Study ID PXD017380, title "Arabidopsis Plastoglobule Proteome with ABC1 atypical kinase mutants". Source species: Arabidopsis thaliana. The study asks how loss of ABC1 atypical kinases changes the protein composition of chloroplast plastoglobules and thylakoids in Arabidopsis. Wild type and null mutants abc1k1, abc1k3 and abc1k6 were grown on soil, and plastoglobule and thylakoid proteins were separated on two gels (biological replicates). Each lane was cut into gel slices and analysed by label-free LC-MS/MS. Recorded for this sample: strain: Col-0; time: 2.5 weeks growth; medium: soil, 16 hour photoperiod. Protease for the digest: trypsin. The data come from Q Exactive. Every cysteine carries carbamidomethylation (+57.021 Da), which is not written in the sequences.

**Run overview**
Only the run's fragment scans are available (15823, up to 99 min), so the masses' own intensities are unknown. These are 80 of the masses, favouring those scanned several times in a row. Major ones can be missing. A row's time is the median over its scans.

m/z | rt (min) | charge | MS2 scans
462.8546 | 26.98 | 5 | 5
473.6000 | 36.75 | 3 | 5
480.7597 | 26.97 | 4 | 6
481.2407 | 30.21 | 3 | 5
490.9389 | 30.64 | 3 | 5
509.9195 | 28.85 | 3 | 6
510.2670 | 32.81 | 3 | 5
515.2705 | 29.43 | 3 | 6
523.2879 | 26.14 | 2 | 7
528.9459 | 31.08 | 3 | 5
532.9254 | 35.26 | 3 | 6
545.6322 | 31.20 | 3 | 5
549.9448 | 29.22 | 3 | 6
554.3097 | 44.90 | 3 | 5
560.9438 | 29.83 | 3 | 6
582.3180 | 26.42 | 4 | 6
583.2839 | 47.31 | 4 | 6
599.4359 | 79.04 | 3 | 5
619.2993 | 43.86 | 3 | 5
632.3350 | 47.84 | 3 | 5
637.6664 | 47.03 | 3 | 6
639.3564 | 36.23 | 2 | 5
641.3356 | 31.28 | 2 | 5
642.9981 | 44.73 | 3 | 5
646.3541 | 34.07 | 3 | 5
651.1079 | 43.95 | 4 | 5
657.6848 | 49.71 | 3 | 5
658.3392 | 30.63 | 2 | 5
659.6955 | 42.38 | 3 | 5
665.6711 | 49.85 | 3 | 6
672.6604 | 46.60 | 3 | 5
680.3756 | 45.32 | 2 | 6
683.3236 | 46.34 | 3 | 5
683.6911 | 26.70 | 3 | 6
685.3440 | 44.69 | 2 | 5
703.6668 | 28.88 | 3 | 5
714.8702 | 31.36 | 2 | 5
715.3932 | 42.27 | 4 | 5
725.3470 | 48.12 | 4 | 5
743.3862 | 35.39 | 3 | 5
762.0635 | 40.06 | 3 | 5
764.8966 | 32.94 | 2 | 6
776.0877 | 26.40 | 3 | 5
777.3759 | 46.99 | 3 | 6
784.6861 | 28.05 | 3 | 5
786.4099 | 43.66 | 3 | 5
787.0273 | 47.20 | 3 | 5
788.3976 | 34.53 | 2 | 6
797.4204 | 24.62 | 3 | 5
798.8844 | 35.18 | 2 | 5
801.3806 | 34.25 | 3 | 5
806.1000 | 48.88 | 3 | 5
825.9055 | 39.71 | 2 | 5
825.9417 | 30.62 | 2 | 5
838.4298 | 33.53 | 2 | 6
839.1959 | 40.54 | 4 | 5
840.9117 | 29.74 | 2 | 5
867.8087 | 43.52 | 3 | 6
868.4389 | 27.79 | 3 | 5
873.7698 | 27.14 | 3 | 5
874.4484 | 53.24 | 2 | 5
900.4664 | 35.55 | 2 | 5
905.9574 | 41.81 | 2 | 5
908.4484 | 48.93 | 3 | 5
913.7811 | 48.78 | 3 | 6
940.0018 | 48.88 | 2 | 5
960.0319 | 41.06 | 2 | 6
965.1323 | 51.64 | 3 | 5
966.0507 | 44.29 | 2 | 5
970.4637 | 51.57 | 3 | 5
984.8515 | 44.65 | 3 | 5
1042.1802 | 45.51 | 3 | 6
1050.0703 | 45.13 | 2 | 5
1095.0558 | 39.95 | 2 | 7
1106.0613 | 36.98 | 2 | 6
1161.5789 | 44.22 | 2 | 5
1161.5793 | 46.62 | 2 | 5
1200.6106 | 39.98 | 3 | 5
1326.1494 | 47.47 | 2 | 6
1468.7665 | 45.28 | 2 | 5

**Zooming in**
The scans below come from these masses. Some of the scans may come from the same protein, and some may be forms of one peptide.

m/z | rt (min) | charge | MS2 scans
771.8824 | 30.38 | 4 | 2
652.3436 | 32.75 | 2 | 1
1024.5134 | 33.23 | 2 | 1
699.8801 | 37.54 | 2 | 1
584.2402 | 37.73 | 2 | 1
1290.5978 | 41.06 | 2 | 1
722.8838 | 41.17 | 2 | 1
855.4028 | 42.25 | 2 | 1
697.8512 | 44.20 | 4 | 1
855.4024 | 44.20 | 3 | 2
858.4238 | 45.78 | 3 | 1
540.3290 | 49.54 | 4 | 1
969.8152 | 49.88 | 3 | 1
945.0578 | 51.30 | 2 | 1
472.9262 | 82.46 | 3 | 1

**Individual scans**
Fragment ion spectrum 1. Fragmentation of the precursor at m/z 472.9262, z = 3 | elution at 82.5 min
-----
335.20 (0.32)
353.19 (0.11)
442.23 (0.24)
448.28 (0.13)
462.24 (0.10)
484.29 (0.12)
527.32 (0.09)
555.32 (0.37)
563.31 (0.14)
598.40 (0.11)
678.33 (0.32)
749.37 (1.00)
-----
Candidate: LEIQAIADDITSK (prob. 99%)
From: Cytochrome b6 (petB, P56773)
Identified fragments: 442.23 = int EIQA, 448.28 = y4, 555.32 = b5, 563.31 = y5, 678.33 = y6, 749.37 = y7

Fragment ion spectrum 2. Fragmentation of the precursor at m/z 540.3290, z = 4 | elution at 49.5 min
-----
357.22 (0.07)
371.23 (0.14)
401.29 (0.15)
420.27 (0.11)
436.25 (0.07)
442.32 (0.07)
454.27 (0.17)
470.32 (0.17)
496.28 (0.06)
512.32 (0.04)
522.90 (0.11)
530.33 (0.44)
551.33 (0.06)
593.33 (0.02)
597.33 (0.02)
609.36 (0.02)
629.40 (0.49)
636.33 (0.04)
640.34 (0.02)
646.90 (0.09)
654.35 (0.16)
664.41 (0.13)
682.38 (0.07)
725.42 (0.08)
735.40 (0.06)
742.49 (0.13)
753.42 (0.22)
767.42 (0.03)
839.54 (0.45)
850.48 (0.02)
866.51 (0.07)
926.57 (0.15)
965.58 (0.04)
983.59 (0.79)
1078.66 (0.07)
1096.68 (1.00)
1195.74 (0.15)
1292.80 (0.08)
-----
Candidate: IVTGVPDAIPVIGSPLVELLR (prob. 99%)
From: Cytochrome b6 (petB, P56773)
Identified fragments: 371.23 = b4, 401.29 = y3, 420.27 = y7(2+), 454.27 = int PVIGS, 512.32 = y4-18, 530.33 = y4, 551.33 = int PVIGSP, 593.33 = int PDAIPV, 629.40 = y5, 646.90 = y12(2+), 682.38 = b7, 725.42 = a8, 735.40 = b8-18, 742.49 = y6, 753.42 = b8, 839.54 = y7, 866.51 = b9, 926.57 = y8, 965.58 = y9-18, 983.59 = y9, 1078.66 = y10-18, 1096.68 = y10, 1195.74 = y11, 1292.80 = y12

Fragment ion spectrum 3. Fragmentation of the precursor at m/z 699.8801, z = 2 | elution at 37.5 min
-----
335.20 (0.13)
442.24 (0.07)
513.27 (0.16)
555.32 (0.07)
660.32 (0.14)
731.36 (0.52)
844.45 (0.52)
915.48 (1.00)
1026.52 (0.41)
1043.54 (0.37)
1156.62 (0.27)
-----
Candidate: LEIQAIAD(-h2o)DITSK (prob. 40%) or LEIQAIADD(-h2o)ITSK (prob. 40%) or LEIQAIADDITS(-h2o)K (prob. 5%)
Localization is not certain.
From: Cytochrome b6 (petB, P56773)
Identified fragments for the first candidate: 513.27 = y10-18(2+), 555.32 = b5, 660.32 = y6, 731.36 = y7, 844.45 = y8, 915.48 = y9, 1026.52 = y10-17, 1043.54 = y10, 1156.62 = y11

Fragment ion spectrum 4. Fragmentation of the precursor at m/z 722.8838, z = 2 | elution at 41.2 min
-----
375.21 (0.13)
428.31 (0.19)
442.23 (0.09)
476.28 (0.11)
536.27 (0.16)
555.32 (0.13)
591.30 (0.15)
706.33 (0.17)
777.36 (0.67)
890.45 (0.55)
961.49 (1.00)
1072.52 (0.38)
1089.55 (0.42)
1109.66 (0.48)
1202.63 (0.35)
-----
Compared with scan 1, this peptide measures about 28.00 Da heavier. Recurring here: scan 1's b5. Shifted by that mass: that scan's y4 to 476.28, y5 to 591.30, y6 to 706.33, y7 to 777.36.
Candidate: LEIQAIADDITS(fo)K (prob. 60%) or LEIQAIADDIT(fo)SK (prob. 30%)
Localization is not certain.
From: Cytochrome b6 (petB, P56773)
Identified fragments for the first candidate: 442.23 = int EIQA, 476.28 = y4, 536.27 = y10-18(2+), 555.32 = b5, 591.30 = y5, 706.33 = y6, 777.36 = y7, 890.45 = y8, 961.49 = y9, 1072.52 = y10-17, 1089.55 = y10, 1202.63 = y11

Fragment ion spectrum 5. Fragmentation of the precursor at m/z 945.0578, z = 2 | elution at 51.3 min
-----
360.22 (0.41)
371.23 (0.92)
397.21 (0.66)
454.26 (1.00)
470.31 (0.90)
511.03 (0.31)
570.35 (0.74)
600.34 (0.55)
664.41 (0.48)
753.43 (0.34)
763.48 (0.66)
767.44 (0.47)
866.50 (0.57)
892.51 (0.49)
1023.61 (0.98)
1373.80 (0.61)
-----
Against scan 2, the neutral mass is about 269.19 Da lighter. The peaks in common include scan 2's b4, b8 and b9. Shifted by that mass: that scan's y7 to 570.35 (y5 here), y12 to 1023.61 (y10 here).
Candidate: IVTGVPDAIPVIGSPLVEL (prob. 60%)
From: Cytochrome b6 (petB, P56773), if the peptide is right
Identified fragments: 371.23 = b4, 470.31 = b5, 570.35 = y5, 753.43 = b8, 866.50 = b9, 1023.61 = y10

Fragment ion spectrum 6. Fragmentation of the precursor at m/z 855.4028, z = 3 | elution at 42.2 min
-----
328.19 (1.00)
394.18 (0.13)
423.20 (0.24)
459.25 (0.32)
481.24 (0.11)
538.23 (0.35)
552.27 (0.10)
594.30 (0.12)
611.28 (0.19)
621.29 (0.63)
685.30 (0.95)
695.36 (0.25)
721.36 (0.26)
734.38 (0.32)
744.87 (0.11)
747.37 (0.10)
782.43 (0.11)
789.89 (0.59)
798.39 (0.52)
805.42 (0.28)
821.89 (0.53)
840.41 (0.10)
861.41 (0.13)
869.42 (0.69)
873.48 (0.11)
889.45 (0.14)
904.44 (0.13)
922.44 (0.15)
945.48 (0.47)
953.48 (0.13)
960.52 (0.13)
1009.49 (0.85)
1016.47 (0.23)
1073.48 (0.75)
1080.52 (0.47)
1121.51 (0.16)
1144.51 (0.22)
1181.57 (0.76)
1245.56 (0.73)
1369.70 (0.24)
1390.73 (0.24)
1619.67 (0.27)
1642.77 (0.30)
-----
Candidate: DIVMYVNSPGGSVTAGM(ox)AIFDTM(ox)R (prob. 99%)
From: ATP-dependent Clp protease proteolytic subunit 5, chloroplastic (CLPP5, Q9S834)
Identified fragments: 328.19 = b3, 394.18 = int VMY, 423.20 = y3, 538.23 = y4, 685.30 = y5, 721.36 = b6, 734.38 = y6-64, 789.89 = y16-64(2+), 798.39 = y6, 805.42 = y7-64, 821.89 = y16(2+), 869.42 = y7, 922.44 = b8, 1009.49 = y9-64, 1016.47 = y8, 1073.48 = y9, 1080.52 = y10-64, 1144.51 = y10, 1181.57 = y11-64, 1245.56 = y11, 1642.77 = y16

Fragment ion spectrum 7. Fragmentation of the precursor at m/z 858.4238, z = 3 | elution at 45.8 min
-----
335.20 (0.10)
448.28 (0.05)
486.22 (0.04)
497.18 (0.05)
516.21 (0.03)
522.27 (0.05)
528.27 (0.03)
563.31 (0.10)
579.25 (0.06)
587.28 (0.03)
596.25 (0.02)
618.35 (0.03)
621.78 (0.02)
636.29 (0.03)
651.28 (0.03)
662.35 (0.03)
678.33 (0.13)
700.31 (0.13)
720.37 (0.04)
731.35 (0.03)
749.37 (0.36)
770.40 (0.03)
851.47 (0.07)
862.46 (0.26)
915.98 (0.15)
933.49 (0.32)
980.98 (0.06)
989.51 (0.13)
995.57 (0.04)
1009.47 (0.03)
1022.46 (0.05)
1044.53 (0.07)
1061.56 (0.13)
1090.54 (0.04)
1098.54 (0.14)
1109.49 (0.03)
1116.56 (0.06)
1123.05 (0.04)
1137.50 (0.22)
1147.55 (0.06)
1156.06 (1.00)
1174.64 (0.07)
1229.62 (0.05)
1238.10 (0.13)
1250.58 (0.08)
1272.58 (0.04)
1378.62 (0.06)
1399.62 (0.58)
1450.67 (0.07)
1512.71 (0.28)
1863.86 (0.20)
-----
Against scan 1, the neutral mass is about 1156.49 Da heavier. The peaks in common include scan 1's y4, y5, y6 and y7.
Candidate: VYDW(diox)FEERLEIQAIADDITSK (prob. 90%)
From: Cytochrome b6 (petB, P56773)
Identified fragments: 448.28 = y4, 522.27 = y10-18(2+), 563.31 = y5, 579.25 = b8(2+), 678.33 = y6, 700.31 = b10(2+), 749.37 = y7, 851.47 = y15(2+), 862.46 = y8, 915.98 = y16(2+), 933.49 = y9, 989.51 = y17(2+), 1044.53 = y10-17, 1061.56 = y10, 1098.54 = y18(2+), 1147.55 = y19-17(2+), 1156.06 = y19(2+), 1174.64 = y11, 1399.62 = b10, 1512.71 = b11

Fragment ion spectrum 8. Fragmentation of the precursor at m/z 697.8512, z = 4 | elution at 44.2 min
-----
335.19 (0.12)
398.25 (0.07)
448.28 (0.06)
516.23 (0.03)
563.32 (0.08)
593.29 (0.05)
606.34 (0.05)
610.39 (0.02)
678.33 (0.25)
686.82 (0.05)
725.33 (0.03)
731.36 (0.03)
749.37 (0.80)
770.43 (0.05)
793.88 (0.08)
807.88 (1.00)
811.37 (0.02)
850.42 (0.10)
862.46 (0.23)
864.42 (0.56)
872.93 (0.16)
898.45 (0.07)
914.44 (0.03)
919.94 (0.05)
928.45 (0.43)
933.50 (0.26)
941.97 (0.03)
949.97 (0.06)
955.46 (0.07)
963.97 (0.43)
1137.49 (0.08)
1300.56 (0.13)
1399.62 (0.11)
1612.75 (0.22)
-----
Compared with scan 7, this peptide measures about 215.13 Da heavier. The peaks in common include scan 7's y4, y6, y7, y8 and y9. Shifted by that mass, divided by the ion's charge: scan 7's b8(2+) to 686.82 (b10(2+) here), b10(2+) to 807.88 (b12(2+) here).
Candidate: SKVYDW(diox)FEERLEIQAIADDITSK (prob. 90%)
From: Cytochrome b6 (petB, P56773)
Identified fragments: 448.28 = y4, 593.29 = b5, 678.33 = y6, 686.82 = b10(2+), 731.36 = y7-18, 749.37 = y7, 807.88 = b12(2+), 811.37 = b6, 862.46 = y8, 864.42 = b13(2+), 919.94 = b14-17(2+), 928.45 = b14(2+), 933.50 = y9, 955.46 = b15-17(2+), 963.97 = b15(2+)

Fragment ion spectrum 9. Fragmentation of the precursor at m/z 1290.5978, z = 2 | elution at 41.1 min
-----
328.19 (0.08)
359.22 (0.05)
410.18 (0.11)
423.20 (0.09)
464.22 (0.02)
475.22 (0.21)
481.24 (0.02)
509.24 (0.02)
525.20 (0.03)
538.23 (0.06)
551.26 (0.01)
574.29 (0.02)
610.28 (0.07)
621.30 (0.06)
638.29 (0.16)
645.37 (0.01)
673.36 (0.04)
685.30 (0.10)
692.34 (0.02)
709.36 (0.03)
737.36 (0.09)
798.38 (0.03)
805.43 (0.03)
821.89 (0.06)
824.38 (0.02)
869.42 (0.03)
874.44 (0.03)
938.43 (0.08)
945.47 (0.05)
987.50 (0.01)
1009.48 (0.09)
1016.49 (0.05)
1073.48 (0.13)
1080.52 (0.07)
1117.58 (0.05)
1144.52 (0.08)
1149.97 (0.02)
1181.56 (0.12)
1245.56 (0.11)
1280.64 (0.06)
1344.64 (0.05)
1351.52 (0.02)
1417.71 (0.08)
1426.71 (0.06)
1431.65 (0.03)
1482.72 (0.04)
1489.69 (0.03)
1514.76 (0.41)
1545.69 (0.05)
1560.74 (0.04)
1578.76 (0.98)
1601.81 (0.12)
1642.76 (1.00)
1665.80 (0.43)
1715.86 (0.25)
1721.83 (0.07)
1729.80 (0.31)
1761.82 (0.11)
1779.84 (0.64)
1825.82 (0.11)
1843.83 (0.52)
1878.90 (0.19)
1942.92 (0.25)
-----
Compared with scan 6, the neutral mass is about 15.99 Da heavier. The peaks in common include scan 6's b3, y9, y10, y11, y16 and y16(2+). Moved by the same mass: scan 6's b6 to 737.36, b8 to 938.43.
Candidate: DIVM(ox)YVNSPGGSVTAGM(diox)AIFDTMR (prob. 60%) or DIVM(ox)YVNSPGGSVTAGMAIFDTM(diox)R (prob. 25%)
Localization is not certain.
From: ATP-dependent Clp protease proteolytic subunit 5, chloroplastic (CLPP5, Q9S834)
Identified fragments for the first candidate: 328.19 = b3, 410.18 = int VM(ox)Y, 464.22 = int YVNS, 475.22 = b4, 509.24 = int VM(ox)YV, 638.29 = b5, 709.36 = a6, 737.36 = b6, 821.89 = y16(2+), 874.44 = b8-64, 938.43 = b8, 1073.48 = y9, 1144.52 = y10, 1245.56 = y11, 1344.64 = y12, 1431.65 = y13, 1489.69 = b15-18, 1545.69 = y15, 1642.76 = y16, 1729.80 = y17, 1825.82 = y18-18, 1843.83 = y18, 1942.92 = y19

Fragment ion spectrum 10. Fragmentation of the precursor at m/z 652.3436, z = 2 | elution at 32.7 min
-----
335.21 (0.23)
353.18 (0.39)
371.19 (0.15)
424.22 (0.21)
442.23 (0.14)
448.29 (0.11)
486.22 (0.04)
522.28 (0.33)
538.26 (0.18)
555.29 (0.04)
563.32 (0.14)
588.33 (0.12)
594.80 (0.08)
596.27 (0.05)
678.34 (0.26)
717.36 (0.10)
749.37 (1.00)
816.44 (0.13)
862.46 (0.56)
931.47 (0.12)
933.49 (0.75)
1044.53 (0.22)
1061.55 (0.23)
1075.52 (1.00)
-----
Relative to scan 1, this peptide measures about 113.08 Da lighter. Recurring here: scan 1's y6 and y7. Moved by the same mass: scan 1's b5 to 442.23 (b4 here).
Candidate: EIQAIADDITSK (prob. 90%)
From: Cytochrome b6 (petB, P56773)
Identified fragments: 353.18 = b3-18, 371.19 = b3, 424.22 = b4-18, 442.23 = b4, 522.28 = y10-18(2+), 678.34 = y6, 749.37 = y7, 862.46 = y8, 933.49 = y9, 1044.53 = y10-17, 1061.55 = y10

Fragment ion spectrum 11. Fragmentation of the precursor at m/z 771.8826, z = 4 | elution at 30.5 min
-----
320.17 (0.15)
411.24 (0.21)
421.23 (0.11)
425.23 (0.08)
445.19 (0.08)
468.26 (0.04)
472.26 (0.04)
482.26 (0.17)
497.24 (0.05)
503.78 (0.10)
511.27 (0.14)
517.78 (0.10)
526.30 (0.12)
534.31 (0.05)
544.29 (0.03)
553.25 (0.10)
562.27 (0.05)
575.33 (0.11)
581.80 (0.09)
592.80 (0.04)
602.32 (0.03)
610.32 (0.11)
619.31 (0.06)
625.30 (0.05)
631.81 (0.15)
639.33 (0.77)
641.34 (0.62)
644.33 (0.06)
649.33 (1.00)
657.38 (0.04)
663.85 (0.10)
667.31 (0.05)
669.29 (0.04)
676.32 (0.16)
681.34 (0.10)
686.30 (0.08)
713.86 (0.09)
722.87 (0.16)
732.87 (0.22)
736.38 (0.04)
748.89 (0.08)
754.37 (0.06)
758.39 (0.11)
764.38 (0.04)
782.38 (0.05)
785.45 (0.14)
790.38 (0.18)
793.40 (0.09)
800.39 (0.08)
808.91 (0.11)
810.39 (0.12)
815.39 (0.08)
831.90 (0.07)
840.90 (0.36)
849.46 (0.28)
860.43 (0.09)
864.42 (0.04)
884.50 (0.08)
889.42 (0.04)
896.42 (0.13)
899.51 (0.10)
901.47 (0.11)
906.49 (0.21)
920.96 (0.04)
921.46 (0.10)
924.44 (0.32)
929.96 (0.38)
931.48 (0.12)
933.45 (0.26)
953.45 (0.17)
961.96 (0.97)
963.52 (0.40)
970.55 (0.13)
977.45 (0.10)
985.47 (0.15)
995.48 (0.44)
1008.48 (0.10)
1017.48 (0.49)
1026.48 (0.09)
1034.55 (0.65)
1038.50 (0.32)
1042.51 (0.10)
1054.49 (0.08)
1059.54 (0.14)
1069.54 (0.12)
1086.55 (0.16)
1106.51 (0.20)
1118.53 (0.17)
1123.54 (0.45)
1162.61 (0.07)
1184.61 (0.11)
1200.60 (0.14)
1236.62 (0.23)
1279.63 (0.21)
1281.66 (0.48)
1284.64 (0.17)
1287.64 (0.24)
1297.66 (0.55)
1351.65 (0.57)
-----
Candidate: IM(ox)IHQPLGGAQGGQTDIDIQANEM(ox)LHHK (prob. 99%)
From: ATP-dependent Clp protease proteolytic subunit 5, chloroplastic (CLPP5, Q9S834)
Identified fragments: 320.17 = b5(2+), 421.23 = y3, 425.23 = b7(2+), 445.19 = int TDID, 482.26 = b9(2+), 511.27 = b4, 517.78 = b10(2+), 534.31 = y4, 562.27 = y9(2+), 575.33 = b5-64, 581.80 = b11(2+), 610.32 = b12(2+), 639.33 = b5, 644.33 = y11-64(2+), 667.31 = y11-18(2+), 676.32 = y11(2+), 681.34 = y5, 732.87 = y12(2+), 736.38 = b6, 758.39 = y13-64(2+), 790.38 = y13(2+), 808.91 = y14-64(2+), 810.39 = y6, 831.90 = y14-18(2+), 840.90 = y14(2+), 849.46 = b7, 896.42 = y15-17(2+), 899.51 = b9-64, 906.49 = b8, 924.44 = y7, 929.96 = y17-64(2+), 931.48 = y8-64, 933.45 = y16(2+), 953.45 = y17-17(2+), 961.96 = y17(2+), 963.52 = b9, 970.55 = b10-64, 977.45 = y8-18, 995.48 = y8, 1017.48 = y18-17(2+), 1034.55 = b10, 1059.54 = y9-64, 1106.51 = y9-17, 1118.53 = y21(2+), 1123.54 = y9, 1162.61 = b11, 1236.62 = y10, 1287.64 = y24(2+), 1351.65 = y11

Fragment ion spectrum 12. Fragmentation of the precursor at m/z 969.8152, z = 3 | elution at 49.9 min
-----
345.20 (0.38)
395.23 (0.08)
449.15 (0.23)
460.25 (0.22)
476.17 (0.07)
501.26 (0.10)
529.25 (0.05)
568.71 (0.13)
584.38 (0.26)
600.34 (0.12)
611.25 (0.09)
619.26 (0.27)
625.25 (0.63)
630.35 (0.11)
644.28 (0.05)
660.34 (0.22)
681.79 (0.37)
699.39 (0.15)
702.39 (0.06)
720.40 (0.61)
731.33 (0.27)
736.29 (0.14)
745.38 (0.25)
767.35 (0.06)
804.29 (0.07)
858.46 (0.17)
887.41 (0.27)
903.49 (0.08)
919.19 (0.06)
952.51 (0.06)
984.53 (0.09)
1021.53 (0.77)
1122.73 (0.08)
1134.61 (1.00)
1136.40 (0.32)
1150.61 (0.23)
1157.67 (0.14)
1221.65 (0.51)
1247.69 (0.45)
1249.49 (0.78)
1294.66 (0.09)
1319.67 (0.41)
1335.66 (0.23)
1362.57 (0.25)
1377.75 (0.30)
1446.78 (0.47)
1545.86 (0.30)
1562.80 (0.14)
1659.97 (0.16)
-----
Candidate: unassigned

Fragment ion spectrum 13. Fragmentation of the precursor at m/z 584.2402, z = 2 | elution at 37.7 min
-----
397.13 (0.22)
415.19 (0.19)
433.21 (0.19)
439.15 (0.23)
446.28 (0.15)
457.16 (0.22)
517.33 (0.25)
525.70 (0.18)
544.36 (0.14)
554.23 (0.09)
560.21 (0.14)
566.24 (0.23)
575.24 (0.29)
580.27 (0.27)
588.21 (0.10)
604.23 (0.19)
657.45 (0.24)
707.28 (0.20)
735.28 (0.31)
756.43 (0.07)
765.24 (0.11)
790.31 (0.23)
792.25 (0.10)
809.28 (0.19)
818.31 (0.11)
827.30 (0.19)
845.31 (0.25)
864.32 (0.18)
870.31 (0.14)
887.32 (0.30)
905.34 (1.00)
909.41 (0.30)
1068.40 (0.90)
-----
Candidate: VYDWFEER + an aluminium ion in place of three protons (+23.958 Da) (site open) (prob. 90%)
From: Cytochrome b6 (petB, P56773)
Identified fragments: 439.15 = y3-18, 457.16 = y3, 525.70 = y7-18(2+), 575.24 = precursor-18(2+), 604.23 = y4, 790.31 = y5, 864.32 = b6, 887.32 = y6-18, 905.34 = y6, 1068.40 = y7

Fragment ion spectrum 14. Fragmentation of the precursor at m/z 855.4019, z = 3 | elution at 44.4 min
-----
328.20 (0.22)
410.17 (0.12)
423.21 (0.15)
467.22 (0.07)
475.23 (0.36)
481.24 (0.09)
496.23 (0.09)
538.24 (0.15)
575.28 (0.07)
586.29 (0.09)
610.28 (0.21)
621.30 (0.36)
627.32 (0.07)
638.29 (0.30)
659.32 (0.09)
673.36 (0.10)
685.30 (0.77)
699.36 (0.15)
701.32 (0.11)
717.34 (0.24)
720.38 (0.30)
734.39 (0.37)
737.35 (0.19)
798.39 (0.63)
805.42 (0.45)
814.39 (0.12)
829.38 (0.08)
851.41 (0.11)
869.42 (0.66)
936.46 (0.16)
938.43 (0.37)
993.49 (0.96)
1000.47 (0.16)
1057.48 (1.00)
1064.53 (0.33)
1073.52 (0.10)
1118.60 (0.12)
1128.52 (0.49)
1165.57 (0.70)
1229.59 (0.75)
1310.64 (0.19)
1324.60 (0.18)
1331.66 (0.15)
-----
Same precursor as scan 6, but 2 min later. A modification may sit on another residue here, which would move the fragments between the two sites. Shared peaks include that scan's y3, y4, y5, y6 and y7.
Candidate: DIVM(ox)YVNSPGGSVTAGMAIFDTM(ox)R (prob. 99%)
From: ATP-dependent Clp protease proteolytic subunit 5, chloroplastic (CLPP5, Q9S834)
Identified fragments: 410.17 = int VM(ox)Y, 423.21 = y3, 475.23 = b4, 538.24 = y4, 621.30 = y5-64, 638.29 = b5, 673.36 = b6-64, 685.30 = y5, 734.39 = y6-64, 737.35 = b6, 798.39 = y6, 851.41 = b7, 869.42 = y7, 938.43 = b8, 993.49 = y9-64, 1000.47 = y8, 1057.48 = y9, 1064.53 = y10-64, 1128.52 = y10, 1165.57 = y11-64, 1229.59 = y11, 1310.64 = y12-18

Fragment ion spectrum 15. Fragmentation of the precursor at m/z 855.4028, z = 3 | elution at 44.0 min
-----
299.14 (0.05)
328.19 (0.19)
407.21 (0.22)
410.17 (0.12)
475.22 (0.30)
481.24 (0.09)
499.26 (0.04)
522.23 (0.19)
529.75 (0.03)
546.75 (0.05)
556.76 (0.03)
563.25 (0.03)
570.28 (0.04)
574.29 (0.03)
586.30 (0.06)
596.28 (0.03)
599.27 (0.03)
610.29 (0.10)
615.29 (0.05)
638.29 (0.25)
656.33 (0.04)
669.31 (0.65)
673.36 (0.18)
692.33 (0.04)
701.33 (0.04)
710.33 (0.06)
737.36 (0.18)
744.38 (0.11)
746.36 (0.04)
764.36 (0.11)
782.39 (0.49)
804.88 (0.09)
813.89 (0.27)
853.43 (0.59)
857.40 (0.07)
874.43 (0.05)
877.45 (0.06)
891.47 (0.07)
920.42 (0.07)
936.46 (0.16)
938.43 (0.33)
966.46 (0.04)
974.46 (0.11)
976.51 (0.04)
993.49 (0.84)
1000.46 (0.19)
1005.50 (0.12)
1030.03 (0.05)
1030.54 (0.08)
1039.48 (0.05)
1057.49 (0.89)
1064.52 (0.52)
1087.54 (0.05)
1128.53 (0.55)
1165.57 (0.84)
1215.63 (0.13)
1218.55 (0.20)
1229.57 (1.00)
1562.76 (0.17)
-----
The same precursor as scan 14 and at about the same time. A modification may sit on another residue here, which would move the fragments between the two sites. Shared peaks include scan 14's b4, b5, b6, b8, y8, y9, y10 and y11.
Candidate: DIVM(ox)YVNSPGGSVTAGM(ox)AIFDTMR (prob. 99%)
From: ATP-dependent Clp protease proteolytic subunit 5, chloroplastic (CLPP5, Q9S834)
Identified fragments: 407.21 = y3, 475.22 = b4, 522.23 = y4, 615.29 = y11(2+), 638.29 = b5, 669.31 = y5, 673.36 = b6-64, 737.36 = b6, 782.39 = y6, 804.88 = y16-18(2+), 813.89 = y16(2+), 853.43 = y7, 857.40 = y17(2+), 874.43 = b8-64, 920.42 = b8-18, 938.43 = b8, 993.49 = y9-64, 1000.46 = y8, 1039.48 = y9-18, 1057.49 = y9, 1064.52 = y10-64, 1128.53 = y10, 1165.57 = y11-64, 1218.55 = b12-18, 1229.57 = y11, 1562.76 = y16-64

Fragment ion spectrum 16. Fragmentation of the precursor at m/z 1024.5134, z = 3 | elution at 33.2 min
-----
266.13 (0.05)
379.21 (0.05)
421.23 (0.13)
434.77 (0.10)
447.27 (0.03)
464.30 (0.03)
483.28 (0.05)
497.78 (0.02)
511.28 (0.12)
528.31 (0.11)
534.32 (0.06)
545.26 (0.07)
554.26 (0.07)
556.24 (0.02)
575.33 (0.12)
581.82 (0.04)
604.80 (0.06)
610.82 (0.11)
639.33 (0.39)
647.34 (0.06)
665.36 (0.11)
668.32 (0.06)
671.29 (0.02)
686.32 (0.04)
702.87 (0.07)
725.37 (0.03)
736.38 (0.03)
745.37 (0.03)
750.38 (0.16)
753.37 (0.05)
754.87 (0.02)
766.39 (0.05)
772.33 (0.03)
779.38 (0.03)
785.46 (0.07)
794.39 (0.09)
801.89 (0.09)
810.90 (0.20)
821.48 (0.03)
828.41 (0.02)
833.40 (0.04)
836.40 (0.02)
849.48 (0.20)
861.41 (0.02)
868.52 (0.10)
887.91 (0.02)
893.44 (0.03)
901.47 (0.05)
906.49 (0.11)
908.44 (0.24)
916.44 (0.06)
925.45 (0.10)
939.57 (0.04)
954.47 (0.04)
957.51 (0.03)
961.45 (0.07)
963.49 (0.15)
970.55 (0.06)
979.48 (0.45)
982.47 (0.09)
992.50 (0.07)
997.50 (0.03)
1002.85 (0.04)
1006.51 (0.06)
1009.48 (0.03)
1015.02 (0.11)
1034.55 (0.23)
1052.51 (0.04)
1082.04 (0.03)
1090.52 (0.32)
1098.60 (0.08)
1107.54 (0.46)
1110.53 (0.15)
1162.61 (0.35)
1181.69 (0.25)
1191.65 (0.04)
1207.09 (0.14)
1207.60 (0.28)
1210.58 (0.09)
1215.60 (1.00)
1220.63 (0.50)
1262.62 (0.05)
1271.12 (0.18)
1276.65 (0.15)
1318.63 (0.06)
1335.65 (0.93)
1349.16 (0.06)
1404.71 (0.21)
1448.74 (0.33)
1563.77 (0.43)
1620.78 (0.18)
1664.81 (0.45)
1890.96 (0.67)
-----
Candidate: IM(ox)IHQPLGGAQGGQTDIDIQANEMLHHK selected as M+3 (prob. 80%) or IMIH(ox)QPLGGAQGGQTDIDIQANEMLHHK selected as M+3 (prob. 20%)
Localization is not certain.
From: ATP-dependent Clp protease proteolytic subunit 5, chloroplastic (CLPP5, Q9S834)
Identified fragments for the first candidate: 266.13 = int HQ, 421.23 = y3, 483.28 = a4, 511.28 = b4, 534.32 = y4, 545.26 = y9-18(2+), 554.26 = y9(2+), 575.33 = b5-64, 610.82 = y10(2+), 639.33 = b5, 665.36 = y5, 668.32 = y11(2+), 702.87 = b14(2+), 736.38 = b6, 753.37 = b15(2+), 794.39 = y6, 801.89 = b16-18(2+), 810.90 = b16(2+), 906.49 = b8, 908.44 = y7, 916.44 = b18-17(2+), 925.45 = y16(2+), 963.49 = b9, 970.55 = b10-64, 979.48 = y8, 1009.48 = y18-17(2+), 1034.55 = b10, 1090.52 = y9-17, 1098.60 = b11-64, 1107.54 = y9, 1110.53 = y21(2+), 1162.61 = b11, 1207.09 = y23-17(2+), 1207.60 = y23-17(2+) 13C, 1215.60 = y23(2+), 1220.63 = y10, 1271.12 = y24-17(2+), 1276.65 = b13, 1318.63 = y11-17, 1335.65 = y11, 1404.71 = b14, 1448.74 = y12, 1563.77 = y13, 1620.78 = b16, 1664.81 = y14

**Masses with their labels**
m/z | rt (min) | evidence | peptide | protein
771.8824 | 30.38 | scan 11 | IM(ox)IHQPLGGAQGGQTDIDIQANEM(ox)LHHK | CLPP5
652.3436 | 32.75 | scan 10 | EIQAIADDITSK | petB
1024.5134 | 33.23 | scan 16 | IM(ox)IHQPLGGAQGGQTDIDIQANEMLHHK selected as M+3 (site uncertain) | CLPP5
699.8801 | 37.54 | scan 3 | LEIQAIAD(-h2o)DITSK (site uncertain) | petB
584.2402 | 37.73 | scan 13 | VYDWFEER plus an aluminium ion in place of three protons (+23.958 Da), site not determined | petB
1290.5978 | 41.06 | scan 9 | DIVM(ox)YVNSPGGSVTAGM(diox)AIFDTMR (site uncertain) | CLPP5
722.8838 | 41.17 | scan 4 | LEIQAIADDITS(fo)K (site uncertain) | petB
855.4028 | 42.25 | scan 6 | DIVMYVNSPGGSVTAGM(ox)AIFDTM(ox)R | CLPP5
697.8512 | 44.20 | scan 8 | SKVYDW(diox)FEERLEIQAIADDITSK | petB
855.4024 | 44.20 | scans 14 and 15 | DIVM(ox)YVNSPGGSVTAGM(ox)AIFDTMR | CLPP5
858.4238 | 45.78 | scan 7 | VYDW(diox)FEERLEIQAIADDITSK | petB
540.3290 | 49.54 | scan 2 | IVTGVPDAIPVIGSPLVELLR | petB
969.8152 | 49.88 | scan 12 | unknown | -
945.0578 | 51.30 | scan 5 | IVTGVPDAIPVIGSPLVEL (uncertain) | petB, if the peptide is right
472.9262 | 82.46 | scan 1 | LEIQAIADDITSK | petB

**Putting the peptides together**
- Scans 1, 2, 3, 4, 7, 8, 10 and 13: 6 peptides of Cytochrome b6 (petB, P56773). These scans cover residues 2-24 and 150-170 of its 215 residues. Scan 5 may belong here too.
- Scans 6, 9, 11, 14, 15 and 16: 2 peptides of ATP-dependent Clp protease proteolytic subunit 5, chloroplastic (CLPP5, Q9S834). These scans cover residues 154-177 and 215-242 of its 298 residues.